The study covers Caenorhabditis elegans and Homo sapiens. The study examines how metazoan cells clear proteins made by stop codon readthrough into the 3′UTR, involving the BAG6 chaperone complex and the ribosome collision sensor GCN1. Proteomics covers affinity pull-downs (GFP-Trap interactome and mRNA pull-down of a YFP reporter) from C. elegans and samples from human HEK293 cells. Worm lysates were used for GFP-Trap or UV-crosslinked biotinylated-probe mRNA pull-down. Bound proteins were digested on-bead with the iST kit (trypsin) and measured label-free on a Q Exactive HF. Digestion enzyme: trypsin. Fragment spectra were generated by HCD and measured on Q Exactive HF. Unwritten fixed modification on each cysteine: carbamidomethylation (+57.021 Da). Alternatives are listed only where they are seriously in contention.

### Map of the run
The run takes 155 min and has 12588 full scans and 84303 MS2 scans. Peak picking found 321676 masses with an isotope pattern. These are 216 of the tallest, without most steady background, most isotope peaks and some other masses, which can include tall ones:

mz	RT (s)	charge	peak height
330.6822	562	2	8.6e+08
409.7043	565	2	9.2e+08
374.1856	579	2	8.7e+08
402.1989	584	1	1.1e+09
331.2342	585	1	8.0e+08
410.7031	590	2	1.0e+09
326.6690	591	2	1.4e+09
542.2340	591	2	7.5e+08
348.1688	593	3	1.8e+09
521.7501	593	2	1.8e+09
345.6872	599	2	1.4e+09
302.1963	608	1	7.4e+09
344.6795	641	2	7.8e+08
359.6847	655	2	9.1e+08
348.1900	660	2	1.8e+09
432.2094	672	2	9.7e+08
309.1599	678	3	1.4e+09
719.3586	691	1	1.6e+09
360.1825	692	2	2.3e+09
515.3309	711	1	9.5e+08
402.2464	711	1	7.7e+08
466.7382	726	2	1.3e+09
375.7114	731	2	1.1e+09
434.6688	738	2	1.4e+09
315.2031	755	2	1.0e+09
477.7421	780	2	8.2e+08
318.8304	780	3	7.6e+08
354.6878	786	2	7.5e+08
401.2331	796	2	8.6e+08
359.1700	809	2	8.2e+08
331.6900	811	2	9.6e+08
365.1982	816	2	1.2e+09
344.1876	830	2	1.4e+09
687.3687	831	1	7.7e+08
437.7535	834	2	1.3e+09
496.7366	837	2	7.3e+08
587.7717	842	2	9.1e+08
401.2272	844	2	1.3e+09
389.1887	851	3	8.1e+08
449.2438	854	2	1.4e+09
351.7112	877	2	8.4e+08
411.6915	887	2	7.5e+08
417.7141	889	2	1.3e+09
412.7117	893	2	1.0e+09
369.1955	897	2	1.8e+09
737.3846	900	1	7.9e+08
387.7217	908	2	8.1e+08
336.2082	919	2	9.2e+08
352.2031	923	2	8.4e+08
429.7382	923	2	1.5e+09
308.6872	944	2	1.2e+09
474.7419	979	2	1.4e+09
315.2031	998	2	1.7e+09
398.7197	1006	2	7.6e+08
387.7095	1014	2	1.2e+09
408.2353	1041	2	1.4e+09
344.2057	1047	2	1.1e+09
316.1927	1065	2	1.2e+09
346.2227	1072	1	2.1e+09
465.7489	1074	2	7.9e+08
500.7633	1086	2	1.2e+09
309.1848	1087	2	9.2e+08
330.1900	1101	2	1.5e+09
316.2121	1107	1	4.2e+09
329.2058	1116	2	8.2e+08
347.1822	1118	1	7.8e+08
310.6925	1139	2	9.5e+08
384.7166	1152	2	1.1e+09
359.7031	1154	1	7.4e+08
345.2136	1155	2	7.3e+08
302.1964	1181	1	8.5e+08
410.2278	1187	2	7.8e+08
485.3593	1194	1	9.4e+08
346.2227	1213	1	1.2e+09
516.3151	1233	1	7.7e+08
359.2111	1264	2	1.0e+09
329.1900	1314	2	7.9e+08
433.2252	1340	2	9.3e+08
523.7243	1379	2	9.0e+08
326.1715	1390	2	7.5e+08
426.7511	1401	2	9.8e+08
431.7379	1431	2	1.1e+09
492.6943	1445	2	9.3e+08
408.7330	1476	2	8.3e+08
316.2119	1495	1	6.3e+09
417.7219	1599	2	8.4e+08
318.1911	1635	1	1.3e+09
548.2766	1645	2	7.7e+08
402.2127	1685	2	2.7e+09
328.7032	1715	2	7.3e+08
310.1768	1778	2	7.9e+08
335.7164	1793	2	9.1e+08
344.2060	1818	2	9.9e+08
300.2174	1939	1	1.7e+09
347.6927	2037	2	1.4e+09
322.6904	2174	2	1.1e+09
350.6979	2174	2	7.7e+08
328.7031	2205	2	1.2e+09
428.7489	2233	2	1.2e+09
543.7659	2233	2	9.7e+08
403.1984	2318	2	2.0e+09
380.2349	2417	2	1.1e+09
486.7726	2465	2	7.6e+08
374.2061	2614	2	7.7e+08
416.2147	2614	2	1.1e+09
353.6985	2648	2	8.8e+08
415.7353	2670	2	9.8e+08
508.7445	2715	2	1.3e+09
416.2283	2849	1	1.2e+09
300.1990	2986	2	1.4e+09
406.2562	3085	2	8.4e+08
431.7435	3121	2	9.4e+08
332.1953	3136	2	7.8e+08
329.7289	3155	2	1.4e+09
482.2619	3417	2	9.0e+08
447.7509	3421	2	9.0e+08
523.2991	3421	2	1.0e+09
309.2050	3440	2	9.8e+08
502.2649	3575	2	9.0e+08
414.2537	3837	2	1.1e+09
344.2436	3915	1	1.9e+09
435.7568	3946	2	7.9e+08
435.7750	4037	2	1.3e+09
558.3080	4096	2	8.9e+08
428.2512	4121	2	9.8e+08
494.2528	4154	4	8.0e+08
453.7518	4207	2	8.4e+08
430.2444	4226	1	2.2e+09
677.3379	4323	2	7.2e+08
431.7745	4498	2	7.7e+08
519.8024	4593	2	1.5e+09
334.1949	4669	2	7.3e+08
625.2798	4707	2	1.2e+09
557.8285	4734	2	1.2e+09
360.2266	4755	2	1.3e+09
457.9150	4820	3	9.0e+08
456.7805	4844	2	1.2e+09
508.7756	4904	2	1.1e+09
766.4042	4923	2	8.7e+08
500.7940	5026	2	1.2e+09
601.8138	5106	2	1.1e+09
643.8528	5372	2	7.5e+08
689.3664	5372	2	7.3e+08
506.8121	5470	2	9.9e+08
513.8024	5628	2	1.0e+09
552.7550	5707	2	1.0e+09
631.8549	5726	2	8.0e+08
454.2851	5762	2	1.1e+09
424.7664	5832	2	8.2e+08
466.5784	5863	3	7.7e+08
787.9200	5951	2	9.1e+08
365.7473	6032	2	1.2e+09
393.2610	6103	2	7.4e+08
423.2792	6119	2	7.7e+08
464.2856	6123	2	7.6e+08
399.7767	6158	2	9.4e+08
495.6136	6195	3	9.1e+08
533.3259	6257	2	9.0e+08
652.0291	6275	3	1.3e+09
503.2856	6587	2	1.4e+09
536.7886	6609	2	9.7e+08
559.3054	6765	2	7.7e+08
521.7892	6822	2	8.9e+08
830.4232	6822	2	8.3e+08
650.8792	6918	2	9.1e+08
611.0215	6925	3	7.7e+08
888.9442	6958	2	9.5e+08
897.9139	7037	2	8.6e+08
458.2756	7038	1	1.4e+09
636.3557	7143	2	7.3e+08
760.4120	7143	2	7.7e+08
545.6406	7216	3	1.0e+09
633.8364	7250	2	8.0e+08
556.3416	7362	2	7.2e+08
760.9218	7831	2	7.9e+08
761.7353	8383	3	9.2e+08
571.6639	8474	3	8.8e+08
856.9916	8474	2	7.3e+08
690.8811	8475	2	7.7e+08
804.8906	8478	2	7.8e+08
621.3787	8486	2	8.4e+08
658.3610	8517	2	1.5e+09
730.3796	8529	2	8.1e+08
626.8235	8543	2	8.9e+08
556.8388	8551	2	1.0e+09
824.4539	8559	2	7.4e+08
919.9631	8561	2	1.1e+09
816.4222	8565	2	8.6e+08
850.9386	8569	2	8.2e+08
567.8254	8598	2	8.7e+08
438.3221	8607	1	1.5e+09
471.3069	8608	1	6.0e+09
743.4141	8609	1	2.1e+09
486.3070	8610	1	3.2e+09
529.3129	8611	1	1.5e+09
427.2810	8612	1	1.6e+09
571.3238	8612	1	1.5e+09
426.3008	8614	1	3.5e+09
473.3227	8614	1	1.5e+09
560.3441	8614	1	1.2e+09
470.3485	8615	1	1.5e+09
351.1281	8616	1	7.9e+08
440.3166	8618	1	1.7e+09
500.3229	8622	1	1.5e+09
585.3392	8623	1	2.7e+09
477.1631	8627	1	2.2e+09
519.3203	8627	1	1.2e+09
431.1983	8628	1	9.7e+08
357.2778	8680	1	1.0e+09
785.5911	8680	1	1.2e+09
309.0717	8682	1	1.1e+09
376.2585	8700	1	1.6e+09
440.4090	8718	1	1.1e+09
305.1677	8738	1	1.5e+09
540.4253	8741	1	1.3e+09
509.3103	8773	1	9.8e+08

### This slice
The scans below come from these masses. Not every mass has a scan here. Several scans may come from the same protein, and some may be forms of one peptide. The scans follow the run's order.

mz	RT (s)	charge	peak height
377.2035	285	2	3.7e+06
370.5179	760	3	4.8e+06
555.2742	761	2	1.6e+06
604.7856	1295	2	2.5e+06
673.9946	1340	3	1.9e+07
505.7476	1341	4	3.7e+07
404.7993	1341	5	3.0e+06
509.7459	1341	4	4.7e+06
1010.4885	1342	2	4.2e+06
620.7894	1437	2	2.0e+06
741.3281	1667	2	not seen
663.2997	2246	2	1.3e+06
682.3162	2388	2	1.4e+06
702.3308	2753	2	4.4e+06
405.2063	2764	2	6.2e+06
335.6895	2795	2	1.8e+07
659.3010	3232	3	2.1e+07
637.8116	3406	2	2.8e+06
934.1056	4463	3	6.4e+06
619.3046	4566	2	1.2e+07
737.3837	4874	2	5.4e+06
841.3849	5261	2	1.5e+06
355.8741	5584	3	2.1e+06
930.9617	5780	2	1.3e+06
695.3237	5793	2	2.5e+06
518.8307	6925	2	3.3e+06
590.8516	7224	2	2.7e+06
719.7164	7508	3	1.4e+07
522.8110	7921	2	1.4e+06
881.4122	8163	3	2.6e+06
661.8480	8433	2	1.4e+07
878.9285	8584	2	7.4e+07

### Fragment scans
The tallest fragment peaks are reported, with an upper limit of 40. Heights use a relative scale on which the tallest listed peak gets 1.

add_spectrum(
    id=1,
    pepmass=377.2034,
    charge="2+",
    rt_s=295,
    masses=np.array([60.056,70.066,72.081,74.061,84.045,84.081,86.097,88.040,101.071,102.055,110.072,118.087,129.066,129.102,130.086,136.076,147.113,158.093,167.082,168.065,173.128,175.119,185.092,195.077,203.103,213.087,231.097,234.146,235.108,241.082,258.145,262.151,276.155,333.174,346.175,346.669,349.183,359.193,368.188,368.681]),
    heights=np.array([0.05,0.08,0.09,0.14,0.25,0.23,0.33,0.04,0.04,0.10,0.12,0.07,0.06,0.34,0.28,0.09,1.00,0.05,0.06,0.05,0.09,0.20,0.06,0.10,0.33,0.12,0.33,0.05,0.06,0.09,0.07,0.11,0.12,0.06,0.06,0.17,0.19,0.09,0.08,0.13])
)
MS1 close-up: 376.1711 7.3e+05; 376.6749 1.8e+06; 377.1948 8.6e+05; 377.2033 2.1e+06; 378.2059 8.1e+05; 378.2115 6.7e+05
Proposed peptide: not identified

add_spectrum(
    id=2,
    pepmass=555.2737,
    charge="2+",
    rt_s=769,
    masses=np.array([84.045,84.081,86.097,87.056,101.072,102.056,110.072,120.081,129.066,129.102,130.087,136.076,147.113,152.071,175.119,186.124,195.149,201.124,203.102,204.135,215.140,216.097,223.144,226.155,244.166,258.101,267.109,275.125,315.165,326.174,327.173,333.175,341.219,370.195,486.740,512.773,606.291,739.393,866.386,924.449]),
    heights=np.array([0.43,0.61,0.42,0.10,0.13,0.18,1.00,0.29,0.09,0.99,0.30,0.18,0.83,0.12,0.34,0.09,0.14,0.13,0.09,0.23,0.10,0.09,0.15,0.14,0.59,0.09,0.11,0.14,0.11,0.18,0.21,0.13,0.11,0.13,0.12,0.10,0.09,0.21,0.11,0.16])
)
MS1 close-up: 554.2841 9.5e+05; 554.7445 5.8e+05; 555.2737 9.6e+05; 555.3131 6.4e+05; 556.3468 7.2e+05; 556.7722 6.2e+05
Proposed peptide: HHEEYVAPK
Confidence: high
Close rivals: none close
Source protein: UBX domain-containing protein 2 (ubxn-2, Q9N2W5)
Peak identities:
147.113 y1
244.166 y2
486.740 y8^2
275.125 b2
267.109 b4^2
866.386 b7
129.102 y1-H2O
130.087 y1-NH3
226.155 y2-H2O
258.101 b4-H2O^2
84.045 imm(E-H2O)
84.081 imm(K-NH3)
102.056 imm(E)
110.072 imm(H)
136.076 imm(Y)

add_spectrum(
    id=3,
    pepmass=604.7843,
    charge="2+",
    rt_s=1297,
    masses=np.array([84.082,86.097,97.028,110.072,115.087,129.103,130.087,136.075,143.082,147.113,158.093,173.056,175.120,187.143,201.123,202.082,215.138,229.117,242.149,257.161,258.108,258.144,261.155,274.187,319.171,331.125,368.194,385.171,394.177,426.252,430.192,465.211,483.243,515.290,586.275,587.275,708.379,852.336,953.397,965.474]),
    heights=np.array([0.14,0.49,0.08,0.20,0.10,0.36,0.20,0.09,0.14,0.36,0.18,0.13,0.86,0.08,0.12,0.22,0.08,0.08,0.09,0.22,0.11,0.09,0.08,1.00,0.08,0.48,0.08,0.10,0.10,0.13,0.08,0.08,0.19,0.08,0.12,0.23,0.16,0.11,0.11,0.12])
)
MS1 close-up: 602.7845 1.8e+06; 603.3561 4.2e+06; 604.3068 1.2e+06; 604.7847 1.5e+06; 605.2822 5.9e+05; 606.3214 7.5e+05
Proposed peptide: AALTSDNAACSK
Confidence: high
Close rivals: none close
Source protein: Gamma-glutamyltranspeptidase 1 (CELE_T03D8.6, B5BM47)
Peak identities:
147.113 y1
394.177 y3
465.211 y4
953.397 y9
143.082 b2
129.103 y1-H2O
130.087 y1-NH3
115.087 a2
84.082 imm(K-NH3)
86.097 imm(L/I)

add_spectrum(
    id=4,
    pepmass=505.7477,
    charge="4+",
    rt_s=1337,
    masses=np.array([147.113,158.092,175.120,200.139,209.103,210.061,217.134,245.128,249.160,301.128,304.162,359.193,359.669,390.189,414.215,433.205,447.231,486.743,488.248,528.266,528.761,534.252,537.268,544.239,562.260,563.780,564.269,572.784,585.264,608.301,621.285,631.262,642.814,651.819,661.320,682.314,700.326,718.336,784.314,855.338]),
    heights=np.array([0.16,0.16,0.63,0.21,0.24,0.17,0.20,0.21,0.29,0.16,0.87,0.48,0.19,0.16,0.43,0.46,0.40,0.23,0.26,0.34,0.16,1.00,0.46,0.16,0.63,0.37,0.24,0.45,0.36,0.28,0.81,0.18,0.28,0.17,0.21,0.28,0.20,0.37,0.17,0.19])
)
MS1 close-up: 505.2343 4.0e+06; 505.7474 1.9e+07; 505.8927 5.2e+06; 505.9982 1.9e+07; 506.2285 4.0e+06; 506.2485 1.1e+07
Proposed peptide: IYHAHVNHTAASPSTEER
Confidence: high
Close rivals: none close
Source protein: Isoform b of Glycogenin-1 (gyg-1, H2KYQ5-2)
Peak identities:
175.120 y1
304.162 y2
433.205 y3
534.252 y4
621.285 y5
718.336 y6
359.669 y6^2
414.215 b3
486.743 b8^2
537.268 b9^2
572.784 b10^2
608.301 b11^2
651.819 b12^2
158.092 y1-NH3
700.326 y6-H2O
528.266 b9-H2O^2
528.761 b9-NH3^2
563.780 b10-H2O^2
564.269 b10-NH3^2
642.814 b12-H2O^2
249.160 a2
209.103 internal HA
301.128 internal YH

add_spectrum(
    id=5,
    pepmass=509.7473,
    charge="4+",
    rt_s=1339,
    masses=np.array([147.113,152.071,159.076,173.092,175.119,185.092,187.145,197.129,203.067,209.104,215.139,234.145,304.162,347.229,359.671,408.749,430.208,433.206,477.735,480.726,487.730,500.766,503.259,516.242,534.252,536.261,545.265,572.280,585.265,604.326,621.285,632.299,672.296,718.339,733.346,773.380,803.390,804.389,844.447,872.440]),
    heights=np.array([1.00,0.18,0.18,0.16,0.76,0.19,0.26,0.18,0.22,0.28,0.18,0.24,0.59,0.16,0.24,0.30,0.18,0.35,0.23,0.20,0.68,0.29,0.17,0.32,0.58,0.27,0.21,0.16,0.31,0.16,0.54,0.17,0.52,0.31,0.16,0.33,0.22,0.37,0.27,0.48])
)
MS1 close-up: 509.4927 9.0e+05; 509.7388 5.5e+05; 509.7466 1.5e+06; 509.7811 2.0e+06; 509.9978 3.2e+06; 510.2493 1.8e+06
Proposed peptide: IYH[Oxidation]AHVNHTAASPSTEER
Confidence: very low
Close rivals: IYHAH[Oxidation]VNHTAASPSTEER - very low; IYHAHVNH[Oxidation]TAASPSTEER - very low
The site of the modification is ambiguous.
Source protein: Isoform b of Glycogenin-1 (gyg-1, H2KYQ5-2), if the peptide is right
Peak identities, taking the likeliest candidate:
175.119 y1
304.162 y2
433.206 y3
534.252 y4
621.285 y5
718.339 y6
359.671 y6^2
536.261 y15^3
430.208 b3
545.265 b9^2
516.242 y4-H2O

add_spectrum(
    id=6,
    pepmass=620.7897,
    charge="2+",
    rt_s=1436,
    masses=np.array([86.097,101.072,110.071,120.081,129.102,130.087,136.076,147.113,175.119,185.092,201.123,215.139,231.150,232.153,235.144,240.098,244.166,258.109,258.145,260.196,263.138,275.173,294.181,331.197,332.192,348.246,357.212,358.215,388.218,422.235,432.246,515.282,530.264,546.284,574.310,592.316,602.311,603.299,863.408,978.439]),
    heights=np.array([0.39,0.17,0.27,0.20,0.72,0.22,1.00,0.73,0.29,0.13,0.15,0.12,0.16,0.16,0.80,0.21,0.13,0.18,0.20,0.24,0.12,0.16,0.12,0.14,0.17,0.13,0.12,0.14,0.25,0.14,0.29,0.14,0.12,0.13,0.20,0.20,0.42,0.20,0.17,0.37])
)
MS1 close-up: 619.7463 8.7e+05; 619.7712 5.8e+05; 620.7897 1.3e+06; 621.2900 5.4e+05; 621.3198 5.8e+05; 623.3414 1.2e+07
Proposed peptide: VYDTTDNPSTK
Confidence: high
Close rivals: none close
Source protein: Cation-transporting ATPase catp-5 (catp-5, Q21286)
Peak identities:
147.113 y1
432.246 y4
546.284 y5
863.408 y8
978.439 y9
263.138 b2
129.102 y1-H2O
130.087 y1-NH3
235.144 a2
136.076 imm(Y)

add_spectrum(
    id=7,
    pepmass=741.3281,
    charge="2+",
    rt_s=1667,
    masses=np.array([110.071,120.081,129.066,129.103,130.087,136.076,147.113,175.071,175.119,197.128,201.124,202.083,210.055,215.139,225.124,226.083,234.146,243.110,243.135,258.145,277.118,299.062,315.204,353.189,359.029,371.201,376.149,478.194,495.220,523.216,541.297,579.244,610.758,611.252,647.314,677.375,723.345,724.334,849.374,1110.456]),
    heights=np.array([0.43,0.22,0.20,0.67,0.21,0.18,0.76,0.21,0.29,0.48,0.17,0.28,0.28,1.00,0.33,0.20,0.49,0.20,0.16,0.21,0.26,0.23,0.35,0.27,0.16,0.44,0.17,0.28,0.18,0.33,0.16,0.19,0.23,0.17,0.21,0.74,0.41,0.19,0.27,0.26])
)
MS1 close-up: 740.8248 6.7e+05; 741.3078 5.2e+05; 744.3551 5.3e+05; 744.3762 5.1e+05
Proposed peptide: EIQNM[Oxidation]SDEFHSK selected as M+1
Confidence: high
Close rivals: none close
Source protein: Protein containing ALS2cr12 (ALS2CR12) signature (pals-32, O16898)
Peak identities:
147.113 y1
234.146 y2
371.201 y3
647.314 y5
849.374 y7
243.135 b2
1110.456 b9
129.103 y1-H2O
130.087 y1-NH3
610.758 y10-H2O^2
611.252 y10-NH3^2
225.124 b2-H2O
353.189 b3-H2O
215.139 a2
243.110 internal QN
277.118 internal EF
110.071 imm(H)
120.081 imm(F)

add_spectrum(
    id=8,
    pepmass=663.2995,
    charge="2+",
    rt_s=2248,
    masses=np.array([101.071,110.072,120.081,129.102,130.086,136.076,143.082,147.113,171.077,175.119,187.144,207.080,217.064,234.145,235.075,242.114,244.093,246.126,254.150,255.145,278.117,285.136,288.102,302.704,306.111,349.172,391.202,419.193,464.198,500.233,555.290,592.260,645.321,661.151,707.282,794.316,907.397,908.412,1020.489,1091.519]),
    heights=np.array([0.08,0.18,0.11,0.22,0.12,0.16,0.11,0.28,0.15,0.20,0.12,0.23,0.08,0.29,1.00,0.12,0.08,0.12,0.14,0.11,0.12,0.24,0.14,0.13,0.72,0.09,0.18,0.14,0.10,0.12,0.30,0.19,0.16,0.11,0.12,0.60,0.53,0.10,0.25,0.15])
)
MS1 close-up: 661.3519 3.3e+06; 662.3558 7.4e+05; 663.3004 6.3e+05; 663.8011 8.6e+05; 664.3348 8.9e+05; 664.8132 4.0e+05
Proposed peptide: M[Oxidation]SAILSDQDDSK
Confidence: high
Close rivals: none close
Source protein: Putative neurobeachin homolog (sel-2, Q19317)
Peak identities:
147.113 y1
234.145 y2
349.172 y3
464.198 y4
592.260 y5
707.282 y6
794.316 y7
907.397 y8
1020.489 y9
1091.519 y10
235.075 b2
306.111 b3
419.193 b4
129.102 y1-H2O
130.086 y1-NH3
171.077 b2-CH4SO
217.064 b2-H2O
242.114 b3-CH4SO
288.102 b3-H2O
207.080 a2
278.117 a3
391.202 a4
244.093 internal DQ
101.071 imm(Q)

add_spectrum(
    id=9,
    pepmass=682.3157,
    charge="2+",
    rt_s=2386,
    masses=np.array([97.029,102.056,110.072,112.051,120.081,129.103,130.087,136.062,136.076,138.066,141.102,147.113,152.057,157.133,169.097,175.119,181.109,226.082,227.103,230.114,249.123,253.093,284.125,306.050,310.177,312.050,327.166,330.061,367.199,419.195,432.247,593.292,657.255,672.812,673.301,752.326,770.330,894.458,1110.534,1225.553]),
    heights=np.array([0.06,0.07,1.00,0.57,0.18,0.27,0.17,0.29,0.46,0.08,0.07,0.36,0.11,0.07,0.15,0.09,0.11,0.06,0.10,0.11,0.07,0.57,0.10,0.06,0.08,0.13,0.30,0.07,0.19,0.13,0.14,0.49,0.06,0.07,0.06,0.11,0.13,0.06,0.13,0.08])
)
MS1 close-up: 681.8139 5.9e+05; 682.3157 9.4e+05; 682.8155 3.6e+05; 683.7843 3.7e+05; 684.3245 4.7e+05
Proposed peptide: HDSETSLPEGYK selected as M+1
Confidence: high
Close rivals: none close
Source protein: Putative neurobeachin homolog (sel-2, Q19317)
Peak identities:
147.113 y1
310.177 y2
367.199 y3
593.292 y5
894.458 y8
1110.534 y10
1225.553 y11
253.093 b2
657.255 b6
770.330 b7
129.103 y1-H2O
130.087 y1-NH3
752.326 b7-H2O
672.812 parent-H2O^2
673.301 parent-NH3^2
227.103 internal PE
284.125 internal PEG
102.056 imm(E)
110.072 imm(H)
136.076 imm(Y)

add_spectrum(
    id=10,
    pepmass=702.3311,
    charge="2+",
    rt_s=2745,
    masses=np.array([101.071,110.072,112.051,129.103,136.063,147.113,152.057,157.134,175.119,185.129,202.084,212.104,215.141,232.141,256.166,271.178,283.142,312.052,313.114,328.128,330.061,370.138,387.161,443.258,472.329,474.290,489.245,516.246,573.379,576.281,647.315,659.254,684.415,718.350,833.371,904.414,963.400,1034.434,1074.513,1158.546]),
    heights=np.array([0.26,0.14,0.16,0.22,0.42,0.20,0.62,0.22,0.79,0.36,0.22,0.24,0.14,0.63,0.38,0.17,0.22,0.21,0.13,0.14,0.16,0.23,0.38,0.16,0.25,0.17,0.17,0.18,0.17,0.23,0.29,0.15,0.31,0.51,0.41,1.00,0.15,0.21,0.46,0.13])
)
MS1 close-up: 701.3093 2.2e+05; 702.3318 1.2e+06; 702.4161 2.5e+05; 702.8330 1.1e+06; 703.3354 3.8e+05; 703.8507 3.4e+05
Proposed peptide: SNQGIADAASAADGR
Confidence: high
Close rivals: none close
Source protein: Protein containing ALS2cr12 (ALS2CR12) signature (pals-32, O16898)
Peak identities:
175.119 y1
232.141 y2
489.245 y5
576.281 y6
647.315 y7
718.350 y8
833.371 y9
904.414 y10
1074.513 y12
202.084 b2
387.161 b4
313.114 b3-NH3
370.138 b4-NH3
157.134 internal IA-CO
185.129 internal IA
101.071 imm(Q)

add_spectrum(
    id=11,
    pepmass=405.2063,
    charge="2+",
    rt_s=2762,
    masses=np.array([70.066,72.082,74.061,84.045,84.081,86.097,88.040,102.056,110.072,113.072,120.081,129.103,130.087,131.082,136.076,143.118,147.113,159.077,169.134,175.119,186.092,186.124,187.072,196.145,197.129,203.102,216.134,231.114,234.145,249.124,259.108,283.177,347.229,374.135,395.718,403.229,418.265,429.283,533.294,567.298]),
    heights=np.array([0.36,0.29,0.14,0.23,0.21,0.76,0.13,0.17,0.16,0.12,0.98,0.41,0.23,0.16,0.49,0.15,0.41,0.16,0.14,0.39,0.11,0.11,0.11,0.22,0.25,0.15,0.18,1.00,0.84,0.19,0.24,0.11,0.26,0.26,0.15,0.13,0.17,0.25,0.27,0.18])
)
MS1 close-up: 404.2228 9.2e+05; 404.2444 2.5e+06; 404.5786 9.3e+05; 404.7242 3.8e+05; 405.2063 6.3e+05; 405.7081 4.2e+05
Proposed peptide: unassigned

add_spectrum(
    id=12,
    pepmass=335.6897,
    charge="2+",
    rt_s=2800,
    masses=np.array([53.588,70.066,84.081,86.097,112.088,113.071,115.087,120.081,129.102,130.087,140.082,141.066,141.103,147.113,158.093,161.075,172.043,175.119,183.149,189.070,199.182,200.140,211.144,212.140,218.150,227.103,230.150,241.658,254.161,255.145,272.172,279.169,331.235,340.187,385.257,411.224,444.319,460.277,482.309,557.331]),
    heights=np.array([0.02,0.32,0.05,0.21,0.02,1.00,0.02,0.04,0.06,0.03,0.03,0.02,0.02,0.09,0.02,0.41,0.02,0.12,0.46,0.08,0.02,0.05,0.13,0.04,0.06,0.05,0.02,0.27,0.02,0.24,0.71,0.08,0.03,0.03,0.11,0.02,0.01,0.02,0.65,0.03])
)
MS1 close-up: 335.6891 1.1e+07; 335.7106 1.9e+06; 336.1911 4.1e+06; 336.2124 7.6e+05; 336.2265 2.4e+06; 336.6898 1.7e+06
Proposed peptide: unknown

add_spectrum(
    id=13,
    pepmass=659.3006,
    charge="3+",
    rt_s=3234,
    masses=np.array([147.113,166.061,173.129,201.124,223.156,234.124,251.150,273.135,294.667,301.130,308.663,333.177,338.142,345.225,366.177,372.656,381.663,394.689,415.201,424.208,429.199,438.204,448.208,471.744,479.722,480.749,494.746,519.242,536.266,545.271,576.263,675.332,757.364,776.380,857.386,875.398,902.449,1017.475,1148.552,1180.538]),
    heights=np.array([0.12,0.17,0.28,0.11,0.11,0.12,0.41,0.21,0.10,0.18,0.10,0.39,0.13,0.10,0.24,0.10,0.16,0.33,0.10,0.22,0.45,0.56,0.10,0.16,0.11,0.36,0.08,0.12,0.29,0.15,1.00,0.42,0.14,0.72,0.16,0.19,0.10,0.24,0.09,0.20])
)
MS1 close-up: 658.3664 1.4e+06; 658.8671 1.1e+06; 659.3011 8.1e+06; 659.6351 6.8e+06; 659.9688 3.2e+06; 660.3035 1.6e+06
Proposed peptide: unidentified

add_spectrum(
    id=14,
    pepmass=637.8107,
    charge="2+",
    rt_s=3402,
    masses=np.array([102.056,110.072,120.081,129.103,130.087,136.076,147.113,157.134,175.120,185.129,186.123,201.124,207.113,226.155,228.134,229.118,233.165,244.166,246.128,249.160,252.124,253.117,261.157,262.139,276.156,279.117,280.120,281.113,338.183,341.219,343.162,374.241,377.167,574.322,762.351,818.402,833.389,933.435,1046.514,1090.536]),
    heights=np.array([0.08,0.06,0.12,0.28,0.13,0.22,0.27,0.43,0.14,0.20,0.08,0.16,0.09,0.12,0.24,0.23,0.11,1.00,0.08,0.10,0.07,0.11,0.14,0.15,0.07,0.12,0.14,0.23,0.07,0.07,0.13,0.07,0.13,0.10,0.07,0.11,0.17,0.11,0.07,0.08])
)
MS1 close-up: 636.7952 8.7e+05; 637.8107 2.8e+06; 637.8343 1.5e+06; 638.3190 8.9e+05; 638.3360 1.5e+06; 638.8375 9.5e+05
Proposed peptide: LDNVALEEDEK
Confidence: high
Close rivals: none close
Source protein: Homeobox protein cut-like (CELE_Y56A3A.7, A7DTF5)
Peak identities:
147.113 y1
276.156 y2
762.351 y6
833.389 y7
1046.514 y9
229.118 b2
343.162 b3
129.103 y1-H2O
130.087 y1-NH3
201.124 a2
102.056 imm(E)

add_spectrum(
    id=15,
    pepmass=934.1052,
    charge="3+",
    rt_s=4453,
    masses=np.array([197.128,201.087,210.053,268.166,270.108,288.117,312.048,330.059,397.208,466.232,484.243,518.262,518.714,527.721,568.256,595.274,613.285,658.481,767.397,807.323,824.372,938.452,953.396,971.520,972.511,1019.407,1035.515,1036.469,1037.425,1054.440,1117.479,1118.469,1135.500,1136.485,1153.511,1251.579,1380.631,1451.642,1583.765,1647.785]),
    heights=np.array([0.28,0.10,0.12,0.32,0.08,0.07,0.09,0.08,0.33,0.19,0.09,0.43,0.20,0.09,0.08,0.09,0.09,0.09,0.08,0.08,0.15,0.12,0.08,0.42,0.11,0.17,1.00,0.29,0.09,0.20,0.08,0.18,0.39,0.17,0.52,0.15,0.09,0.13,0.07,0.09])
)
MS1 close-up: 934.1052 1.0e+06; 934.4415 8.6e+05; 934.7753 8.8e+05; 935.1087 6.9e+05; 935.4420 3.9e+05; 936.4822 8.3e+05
Proposed peptide: QTHVDNEETVPVAESEPGNATM[Oxidation]STLK
Confidence: fairly high
Close rivals: none close
Source protein: TLC domain-containing protein (CELE_K12H6.6, Q9N5G9)
Peak identities:
767.397 y7
938.452 y9
1035.515 y10
518.262 y10^2
1251.579 y12
1380.631 y13
1451.642 y14
1647.785 y16
466.232 b4
953.396 b8
1054.440 b9
527.721 b9^2
1153.511 b10
807.323 b7-NH3
1037.425 b9-NH3
518.714 b9-H2O^2
1135.500 b10-H2O
1136.485 b10-NH3
568.256 b10-H2O^2
197.128 internal VP
201.087 internal AE
268.166 internal PVA
270.108 internal AES-H2O
288.117 internal AES
397.208 internal PVAE
613.285 internal PVAESE

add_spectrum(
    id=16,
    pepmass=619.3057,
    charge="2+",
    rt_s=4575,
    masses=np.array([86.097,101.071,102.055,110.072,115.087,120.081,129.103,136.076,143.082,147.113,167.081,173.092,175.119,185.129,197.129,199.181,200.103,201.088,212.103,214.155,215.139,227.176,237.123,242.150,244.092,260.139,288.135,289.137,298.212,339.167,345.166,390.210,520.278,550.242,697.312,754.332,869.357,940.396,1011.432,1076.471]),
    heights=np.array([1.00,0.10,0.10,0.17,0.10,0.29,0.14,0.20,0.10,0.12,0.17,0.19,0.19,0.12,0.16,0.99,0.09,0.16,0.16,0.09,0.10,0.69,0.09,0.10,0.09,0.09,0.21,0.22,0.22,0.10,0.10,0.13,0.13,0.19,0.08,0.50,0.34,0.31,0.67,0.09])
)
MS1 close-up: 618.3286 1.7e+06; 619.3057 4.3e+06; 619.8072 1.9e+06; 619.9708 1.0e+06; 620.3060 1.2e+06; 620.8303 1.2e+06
Proposed peptide: LLAADGFCGASR
Confidence: high
Close rivals: none close
Source protein: TLC domain-containing protein (CELE_K12H6.6, Q9N5G9)
Peak identities:
175.119 y1
390.210 y4
550.242 y5
697.312 y6
754.332 y7
869.357 y8
940.396 y9
1011.432 y10
227.176 b2
298.212 b3
199.181 a2
115.087 internal AA-CO
143.082 internal AA
185.129 internal LA
244.092 internal ADG
86.097 imm(L/I)
120.081 imm(F)

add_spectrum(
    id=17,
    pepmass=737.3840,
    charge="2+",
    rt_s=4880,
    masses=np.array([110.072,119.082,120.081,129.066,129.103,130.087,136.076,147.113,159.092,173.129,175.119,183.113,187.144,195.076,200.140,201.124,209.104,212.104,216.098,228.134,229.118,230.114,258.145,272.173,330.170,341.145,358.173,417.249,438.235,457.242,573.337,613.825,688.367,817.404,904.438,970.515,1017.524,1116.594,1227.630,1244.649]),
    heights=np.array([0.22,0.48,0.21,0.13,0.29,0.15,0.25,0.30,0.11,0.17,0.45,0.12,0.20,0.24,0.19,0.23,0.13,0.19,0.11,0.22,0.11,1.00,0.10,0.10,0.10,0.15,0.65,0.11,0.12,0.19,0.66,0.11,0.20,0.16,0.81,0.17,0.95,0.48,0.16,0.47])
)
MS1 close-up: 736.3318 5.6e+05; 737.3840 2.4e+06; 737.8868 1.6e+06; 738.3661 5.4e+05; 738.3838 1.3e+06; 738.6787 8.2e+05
Proposed peptide: TQQVLSEDGVLER
Confidence: high
Close rivals: none close
Source protein: Glutathione synthetase (gss-1, Q21549)
Peak identities:
175.119 y1
417.249 y3
573.337 y5
688.367 y6
817.404 y7
904.438 y8
1017.524 y9
1116.594 y10
1244.649 y11
230.114 b2
358.173 b3
457.242 b4
1227.630 y11-NH3
613.825 y11-H2O^2
212.104 b2-H2O
341.145 b3-NH3
173.129 internal LS-CO
183.113 internal LS-H2O
200.140 internal QV-CO
201.124 internal LS
228.134 internal QV
330.170 internal LSE

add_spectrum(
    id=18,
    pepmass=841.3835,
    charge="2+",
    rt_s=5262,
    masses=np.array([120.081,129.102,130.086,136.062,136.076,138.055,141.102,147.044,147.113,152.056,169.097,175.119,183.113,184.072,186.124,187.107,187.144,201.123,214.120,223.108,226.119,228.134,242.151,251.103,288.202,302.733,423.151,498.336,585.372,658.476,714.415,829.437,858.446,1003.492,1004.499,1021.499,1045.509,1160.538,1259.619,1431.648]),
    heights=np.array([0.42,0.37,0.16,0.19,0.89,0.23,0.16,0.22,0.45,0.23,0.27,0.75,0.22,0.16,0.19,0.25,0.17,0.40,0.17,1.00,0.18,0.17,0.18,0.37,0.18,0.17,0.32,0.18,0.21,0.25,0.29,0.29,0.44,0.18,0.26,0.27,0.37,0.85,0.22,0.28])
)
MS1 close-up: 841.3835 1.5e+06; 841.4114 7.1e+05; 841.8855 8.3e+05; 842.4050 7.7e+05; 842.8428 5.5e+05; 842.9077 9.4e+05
Proposed peptide: SYGDVDSEDESPILR
Confidence: high
Close rivals: none close
Source protein: J domain-containing protein (dnj-25, A0A486WXP9)
Peak identities:
175.119 y1
288.202 y2
498.336 y4
585.372 y5
714.415 y6
829.437 y7
1045.509 y9
1160.538 y10
1259.619 y11
1431.648 y13
251.103 b2
423.151 b4
223.108 a2
136.076 imm(Y)

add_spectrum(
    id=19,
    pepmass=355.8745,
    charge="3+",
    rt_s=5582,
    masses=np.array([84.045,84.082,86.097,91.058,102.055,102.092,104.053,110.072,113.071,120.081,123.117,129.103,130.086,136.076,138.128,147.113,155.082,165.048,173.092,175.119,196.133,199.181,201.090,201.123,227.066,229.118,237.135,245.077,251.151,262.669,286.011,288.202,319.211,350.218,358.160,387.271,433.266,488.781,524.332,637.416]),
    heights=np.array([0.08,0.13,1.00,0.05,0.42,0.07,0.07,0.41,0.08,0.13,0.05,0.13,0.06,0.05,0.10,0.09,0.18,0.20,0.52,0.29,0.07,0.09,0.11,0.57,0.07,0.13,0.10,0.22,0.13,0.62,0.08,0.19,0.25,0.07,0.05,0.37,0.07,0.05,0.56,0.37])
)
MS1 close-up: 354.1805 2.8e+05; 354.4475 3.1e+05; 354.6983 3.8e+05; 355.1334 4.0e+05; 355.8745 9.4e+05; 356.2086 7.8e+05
Proposed peptide: AEDILHVLR
Confidence: high
Close rivals: none close
Source protein: CRAL-TRIO domain-containing protein (unc-73, O61528)
Peak identities:
175.119 y1
288.202 y2
387.271 y3
524.332 y4
262.669 y4^2
637.416 y5
319.211 y5^2
433.266 y7^2
201.090 b2
488.781 y8-H2O^2
173.092 a2
201.123 internal DI-CO
227.066 internal ED-H2O
229.118 internal DI
237.135 internal HV
245.077 internal ED
251.151 internal LH
350.218 internal LHV
358.160 internal EDI
84.045 imm(E-H2O)
86.097 imm(L/I)
102.055 imm(E)
110.072 imm(H)

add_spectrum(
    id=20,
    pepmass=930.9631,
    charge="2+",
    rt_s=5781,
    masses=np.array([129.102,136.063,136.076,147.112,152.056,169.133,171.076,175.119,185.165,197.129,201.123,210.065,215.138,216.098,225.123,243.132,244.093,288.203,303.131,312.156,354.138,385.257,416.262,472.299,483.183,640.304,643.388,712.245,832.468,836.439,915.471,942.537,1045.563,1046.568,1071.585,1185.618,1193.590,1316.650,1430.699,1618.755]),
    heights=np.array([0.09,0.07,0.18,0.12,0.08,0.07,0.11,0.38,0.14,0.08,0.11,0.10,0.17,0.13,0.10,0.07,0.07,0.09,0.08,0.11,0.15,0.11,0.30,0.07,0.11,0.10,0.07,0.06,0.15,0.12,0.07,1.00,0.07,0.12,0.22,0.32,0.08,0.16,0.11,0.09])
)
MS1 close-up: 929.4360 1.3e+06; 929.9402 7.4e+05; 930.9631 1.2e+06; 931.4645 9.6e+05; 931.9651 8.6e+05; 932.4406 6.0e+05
Proposed peptide: ELSTNMNEPTTNIQIR
Confidence: high
Close rivals: none close
Source protein: UBX domain-containing protein 2 (ubxn-2, Q9N2W5)
Peak identities:
175.119 y1
288.203 y2
416.262 y3
643.388 y5
942.537 y8
1071.585 y9
1185.618 y10
1316.650 y11
1430.699 y12
1618.755 y14
243.132 b2
225.123 b2-H2O
312.156 b3-H2O
215.138 a2
201.123 internal LS
216.098 internal TN
244.093 internal NE
303.131 internal STN

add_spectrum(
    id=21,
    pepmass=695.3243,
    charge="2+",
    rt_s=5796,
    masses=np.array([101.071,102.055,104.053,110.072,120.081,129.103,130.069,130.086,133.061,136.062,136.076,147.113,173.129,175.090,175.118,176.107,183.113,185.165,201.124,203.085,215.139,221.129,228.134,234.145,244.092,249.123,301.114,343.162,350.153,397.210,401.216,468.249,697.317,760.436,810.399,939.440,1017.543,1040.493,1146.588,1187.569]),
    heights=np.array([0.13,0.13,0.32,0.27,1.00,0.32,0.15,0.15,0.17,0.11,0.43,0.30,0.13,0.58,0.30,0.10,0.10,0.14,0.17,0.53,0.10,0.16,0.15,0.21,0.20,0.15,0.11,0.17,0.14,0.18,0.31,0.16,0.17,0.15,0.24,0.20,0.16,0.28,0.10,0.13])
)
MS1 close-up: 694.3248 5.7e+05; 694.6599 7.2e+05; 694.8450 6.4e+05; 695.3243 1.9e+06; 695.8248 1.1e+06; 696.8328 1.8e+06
Proposed peptide: MAFTELNDAYSK
Confidence: high
Close rivals: none close
Source protein: J domain-containing protein (dnj-25, A0A486WXP9)
Peak identities:
147.113 y1
234.145 y2
397.210 y3
468.249 y4
697.317 y6
810.399 y7
939.440 y8
1040.493 y9
1187.569 y10
203.085 b2
350.153 b3
129.103 y1-H2O
130.086 y1-NH3
175.090 a2
221.129 internal FT-CO
228.134 internal LN
249.123 internal FT
301.114 internal NDA
343.162 internal LND
102.055 imm(E)
104.053 imm(M)
120.081 imm(F)
136.076 imm(Y)

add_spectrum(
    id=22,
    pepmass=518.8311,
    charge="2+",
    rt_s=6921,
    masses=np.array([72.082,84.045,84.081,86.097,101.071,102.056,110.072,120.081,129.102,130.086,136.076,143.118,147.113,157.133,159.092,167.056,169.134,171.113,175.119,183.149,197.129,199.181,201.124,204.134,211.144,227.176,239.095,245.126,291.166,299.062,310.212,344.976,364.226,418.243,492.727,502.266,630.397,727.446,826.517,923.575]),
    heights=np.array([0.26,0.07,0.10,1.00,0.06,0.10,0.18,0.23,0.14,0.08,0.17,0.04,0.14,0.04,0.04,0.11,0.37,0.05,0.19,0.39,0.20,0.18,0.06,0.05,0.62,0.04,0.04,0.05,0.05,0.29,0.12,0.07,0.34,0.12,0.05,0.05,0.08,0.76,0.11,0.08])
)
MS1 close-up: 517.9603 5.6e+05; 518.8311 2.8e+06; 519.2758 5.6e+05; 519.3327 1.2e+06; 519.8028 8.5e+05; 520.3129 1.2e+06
Proposed peptide: IPVPLVSVGR
Confidence: high
Close rivals: none close
Source protein: UDP-galactose/UDP-N-acetylglucosamine transporter srf-3 (srf-3, Q93890)
Peak identities:
175.119 y1
418.243 y4
630.397 y6
727.446 y7
364.226 y7^2
826.517 y8
923.575 y9
211.144 b2
310.212 b3
183.149 a2
169.134 internal PV-CO
197.129 internal PV
72.082 imm(V)
86.097 imm(L/I)

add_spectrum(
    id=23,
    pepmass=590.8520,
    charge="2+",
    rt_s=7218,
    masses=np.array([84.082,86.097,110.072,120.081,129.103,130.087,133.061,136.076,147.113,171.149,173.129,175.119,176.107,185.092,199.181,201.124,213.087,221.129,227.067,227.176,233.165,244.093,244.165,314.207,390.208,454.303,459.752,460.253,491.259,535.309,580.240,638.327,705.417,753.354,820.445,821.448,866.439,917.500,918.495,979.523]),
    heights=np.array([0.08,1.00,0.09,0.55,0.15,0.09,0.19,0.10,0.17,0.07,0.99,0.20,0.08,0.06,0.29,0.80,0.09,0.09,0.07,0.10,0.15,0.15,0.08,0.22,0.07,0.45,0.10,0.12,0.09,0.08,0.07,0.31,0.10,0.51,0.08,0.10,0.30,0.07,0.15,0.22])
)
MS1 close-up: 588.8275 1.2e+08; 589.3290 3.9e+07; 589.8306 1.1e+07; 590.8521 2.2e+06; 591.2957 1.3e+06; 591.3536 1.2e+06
Proposed peptide: DQSGIILPPIK
Confidence: fairly high
Close rivals: none close
Source protein: Putative neurobeachin homolog (sel-2, Q19317)
Peak identities:
147.113 y1
454.303 y4
244.093 b2
129.103 y1-H2O
130.087 y1-NH3
227.067 b2-NH3
84.082 imm(K-NH3)
86.097 imm(L/I)

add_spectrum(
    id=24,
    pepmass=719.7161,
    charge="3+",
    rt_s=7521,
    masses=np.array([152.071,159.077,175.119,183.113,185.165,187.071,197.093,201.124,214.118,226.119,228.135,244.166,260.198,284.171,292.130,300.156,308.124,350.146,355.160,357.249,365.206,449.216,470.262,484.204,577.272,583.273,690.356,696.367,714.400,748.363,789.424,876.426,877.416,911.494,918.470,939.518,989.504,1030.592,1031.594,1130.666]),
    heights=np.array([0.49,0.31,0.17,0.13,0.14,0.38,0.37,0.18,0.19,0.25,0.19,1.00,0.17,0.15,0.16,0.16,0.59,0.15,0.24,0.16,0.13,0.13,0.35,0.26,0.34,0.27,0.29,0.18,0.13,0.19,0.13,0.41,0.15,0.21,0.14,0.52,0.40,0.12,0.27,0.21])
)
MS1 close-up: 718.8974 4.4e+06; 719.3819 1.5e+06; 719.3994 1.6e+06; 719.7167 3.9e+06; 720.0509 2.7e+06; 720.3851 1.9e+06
Proposed peptide: VNSLTNQVQYVSQVVDVHK
Confidence: low
Close rivals: none close
Source protein: SH3 domain-containing protein (abi-1, Q10929), if the peptide is right
Peak identities:
284.171 y2
911.494 y8
214.118 b2
197.093 b2-NH3

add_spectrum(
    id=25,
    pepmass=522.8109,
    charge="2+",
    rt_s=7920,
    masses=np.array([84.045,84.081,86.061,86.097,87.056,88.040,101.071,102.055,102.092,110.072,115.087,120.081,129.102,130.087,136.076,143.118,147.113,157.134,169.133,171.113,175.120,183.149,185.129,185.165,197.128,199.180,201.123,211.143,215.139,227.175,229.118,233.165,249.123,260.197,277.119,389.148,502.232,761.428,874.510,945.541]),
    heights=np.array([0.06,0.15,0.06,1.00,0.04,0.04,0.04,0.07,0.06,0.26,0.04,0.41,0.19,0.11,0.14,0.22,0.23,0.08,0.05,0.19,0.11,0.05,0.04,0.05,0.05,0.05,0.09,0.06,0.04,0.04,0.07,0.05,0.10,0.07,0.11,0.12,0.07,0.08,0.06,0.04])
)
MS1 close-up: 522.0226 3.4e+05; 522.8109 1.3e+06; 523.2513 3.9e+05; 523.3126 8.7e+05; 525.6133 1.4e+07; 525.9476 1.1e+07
Proposed peptide: VALCDLLIK
Confidence: high
Close rivals: none close
Source protein: CRAL-TRIO domain-containing protein (unc-73, O61528)
Peak identities:
147.113 y1
260.197 y2
761.428 y6
874.510 y7
945.541 y8
171.113 b2
129.102 y1-H2O
130.087 y1-NH3
143.118 a2
157.134 internal AL-CO
185.129 internal AL
199.180 internal LL-CO
201.123 internal DL-CO
227.175 internal LL
229.118 internal DL
389.148 internal LCD
502.232 internal LCDL
84.081 imm(K-NH3)
86.097 imm(L/I)
88.040 imm(D)

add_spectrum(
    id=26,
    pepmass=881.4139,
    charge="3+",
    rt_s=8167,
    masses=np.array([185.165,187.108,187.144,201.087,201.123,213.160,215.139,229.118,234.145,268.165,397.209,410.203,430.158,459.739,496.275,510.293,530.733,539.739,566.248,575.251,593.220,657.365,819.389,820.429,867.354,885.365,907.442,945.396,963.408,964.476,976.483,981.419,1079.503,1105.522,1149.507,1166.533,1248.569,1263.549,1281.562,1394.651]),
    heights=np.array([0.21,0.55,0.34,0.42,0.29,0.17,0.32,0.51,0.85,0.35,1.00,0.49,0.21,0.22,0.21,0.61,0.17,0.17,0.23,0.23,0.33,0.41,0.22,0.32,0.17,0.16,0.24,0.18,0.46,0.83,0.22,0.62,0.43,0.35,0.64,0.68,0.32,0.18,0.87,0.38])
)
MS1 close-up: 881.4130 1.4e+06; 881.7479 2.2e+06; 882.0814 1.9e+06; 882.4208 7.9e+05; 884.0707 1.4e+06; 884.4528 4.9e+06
Proposed peptide: N[Deamidated]LTQCYEQLSLNDRSDLMIDGR
Confidence: very low
Close rivals: LSVQTHSTDDYINANYMPGYHSK selected as M+1 - very low
Source protein: Glutathione synthetase (gss-1, Q21549), if the peptide is right
Peak identities, taking the likeliest candidate:
819.389 y7
410.203 y7^2
229.118 b2
201.123 a2

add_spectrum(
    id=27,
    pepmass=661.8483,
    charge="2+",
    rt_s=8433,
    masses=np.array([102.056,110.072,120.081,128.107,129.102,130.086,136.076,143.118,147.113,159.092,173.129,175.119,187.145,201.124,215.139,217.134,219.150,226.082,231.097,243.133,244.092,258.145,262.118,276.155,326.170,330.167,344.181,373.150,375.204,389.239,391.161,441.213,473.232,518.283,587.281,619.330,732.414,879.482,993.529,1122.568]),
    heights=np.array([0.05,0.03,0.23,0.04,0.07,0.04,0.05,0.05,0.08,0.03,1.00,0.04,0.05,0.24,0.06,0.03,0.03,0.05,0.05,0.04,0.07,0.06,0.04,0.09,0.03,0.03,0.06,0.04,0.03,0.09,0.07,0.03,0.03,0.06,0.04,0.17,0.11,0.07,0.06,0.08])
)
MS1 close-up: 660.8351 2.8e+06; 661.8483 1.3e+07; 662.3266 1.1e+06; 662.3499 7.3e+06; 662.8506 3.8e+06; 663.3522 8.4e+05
Proposed peptide: SIENFITEIEK
Confidence: high
Close rivals: none close
Source protein: Protein containing ALS2cr12 (ALS2CR12) signature (pals-32, O16898)
Peak identities:
147.113 y1
276.155 y2
389.239 y3
518.283 y4
619.330 y5
732.414 y6
879.482 y7
993.529 y8
1122.568 y9
201.124 b2
330.167 b3
129.102 y1-H2O
130.086 y1-NH3
258.145 y2-H2O
173.129 a2
187.145 internal IT-CO
215.139 internal IT
226.082 internal EN-H2O
231.097 internal TE
243.133 internal IE
244.092 internal EN
262.118 internal NF
326.170 internal ITE-H2O
344.181 internal ITE
373.150 internal ENF-H2O
375.204 internal NFI
391.161 internal ENF
102.056 imm(E)
120.081 imm(F)

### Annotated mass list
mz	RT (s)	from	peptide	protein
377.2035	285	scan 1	not assigned	-
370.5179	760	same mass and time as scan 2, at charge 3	HHEEYVAPK	ubxn-2
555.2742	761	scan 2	HHEEYVAPK	ubxn-2
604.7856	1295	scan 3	AALTSDNAACSK	Gamma-glutamyltranspeptidase 1 (B5BM47)
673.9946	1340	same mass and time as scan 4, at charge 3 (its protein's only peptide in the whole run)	IYHAHVNHTAASPSTEER	gyg-1 (rests on one peptide)
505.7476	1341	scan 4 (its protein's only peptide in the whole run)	IYHAHVNHTAASPSTEER	gyg-1 (rests on one peptide)
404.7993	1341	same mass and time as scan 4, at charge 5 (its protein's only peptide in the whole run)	IYHAHVNHTAASPSTEER	gyg-1 (rests on one peptide)
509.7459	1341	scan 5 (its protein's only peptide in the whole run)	IYH[Oxidation]AHVNHTAASPSTEER (only a guess)	gyg-1, if the peptide is right (rests on one peptide)
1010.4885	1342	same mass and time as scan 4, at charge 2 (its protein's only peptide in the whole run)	IYHAHVNHTAASPSTEER	gyg-1 (rests on one peptide)
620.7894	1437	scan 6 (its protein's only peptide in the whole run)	VYDTTDNPSTK	catp-5 (rests on one peptide)
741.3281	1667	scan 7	EIQNM[Oxidation]SDEFHSK selected as M+1	pals-32
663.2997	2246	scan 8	M[Oxidation]SAILSDQDDSK	sel-2
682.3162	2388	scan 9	HDSETSLPEGYK selected as M+1	sel-2
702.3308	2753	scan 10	SNQGIADAASAADGR	pals-32
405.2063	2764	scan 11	not assigned	-
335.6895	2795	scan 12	not assigned	-
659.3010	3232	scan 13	not assigned	-
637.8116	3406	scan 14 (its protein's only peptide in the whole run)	LDNVALEEDEK	Homeobox protein cut-like (A7DTF5) (rests on one peptide)
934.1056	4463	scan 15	QTHVDNEETVPVAESEPGNATM[Oxidation]STLK	TLC domain-containing protein (Q9N5G9)
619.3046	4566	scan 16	LLAADGFCGASR	TLC domain-containing protein (Q9N5G9)
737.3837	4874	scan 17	TQQVLSEDGVLER	gss-1
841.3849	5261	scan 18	SYGDVDSEDESPILR	dnj-25
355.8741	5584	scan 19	AEDILHVLR	unc-73
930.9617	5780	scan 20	ELSTNMNEPTTNIQIR	ubxn-2
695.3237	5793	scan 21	MAFTELNDAYSK	dnj-25
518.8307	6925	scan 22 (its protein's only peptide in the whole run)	IPVPLVSVGR	srf-3 (rests on one peptide)
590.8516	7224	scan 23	DQSGIILPPIK	sel-2
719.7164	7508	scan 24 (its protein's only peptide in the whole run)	VNSLTNQVQYVSQVVDVHK (uncertain)	abi-1, if the peptide is right (rests on one peptide)
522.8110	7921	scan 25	VALCDLLIK	unc-73
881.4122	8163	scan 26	N[Deamidated]LTQCYEQLSLNDRSDLMIDGR (only a guess)	gss-1, if the peptide is right
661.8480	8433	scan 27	SIENFITEIEK	pals-32
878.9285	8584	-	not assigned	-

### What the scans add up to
- Scans 2 and 20: 2 peptides of UBX domain-containing protein 2 (ubxn-2, Q9N2W5). These scans cover residues 148-156 and 213-228 of its 301 residues.
- Scans 7, 10 and 27: 3 peptides of Protein containing ALS2cr12 (ALS2CR12) signature (pals-32, O16898). These scans cover residues 32-46, 162-173 and 342-352 of its 380 residues.
- Scans 8, 9 and 23: 3 peptides of Putative neurobeachin homolog (sel-2, Q19317). These scans cover residues 312-322, 491-502 and 1590-1601 of its 2507 residues.
- Scans 15 and 16: 2 peptides of TLC domain-containing protein (CELE_K12H6.6, Q9N5G9). These scans cover residues 51-76 and 263-274 of its 309 residues.
- Scans 18 and 21: 2 peptides of J domain-containing protein (dnj-25, A0A486WXP9). These scans cover residues 381-395 and 767-778 of its 786 residues.
- Scans 19 and 25: 2 peptides of CRAL-TRIO domain-containing protein (unc-73, O61528). These scans cover residues 12-20 and 1933-1941 of its 2488 residues.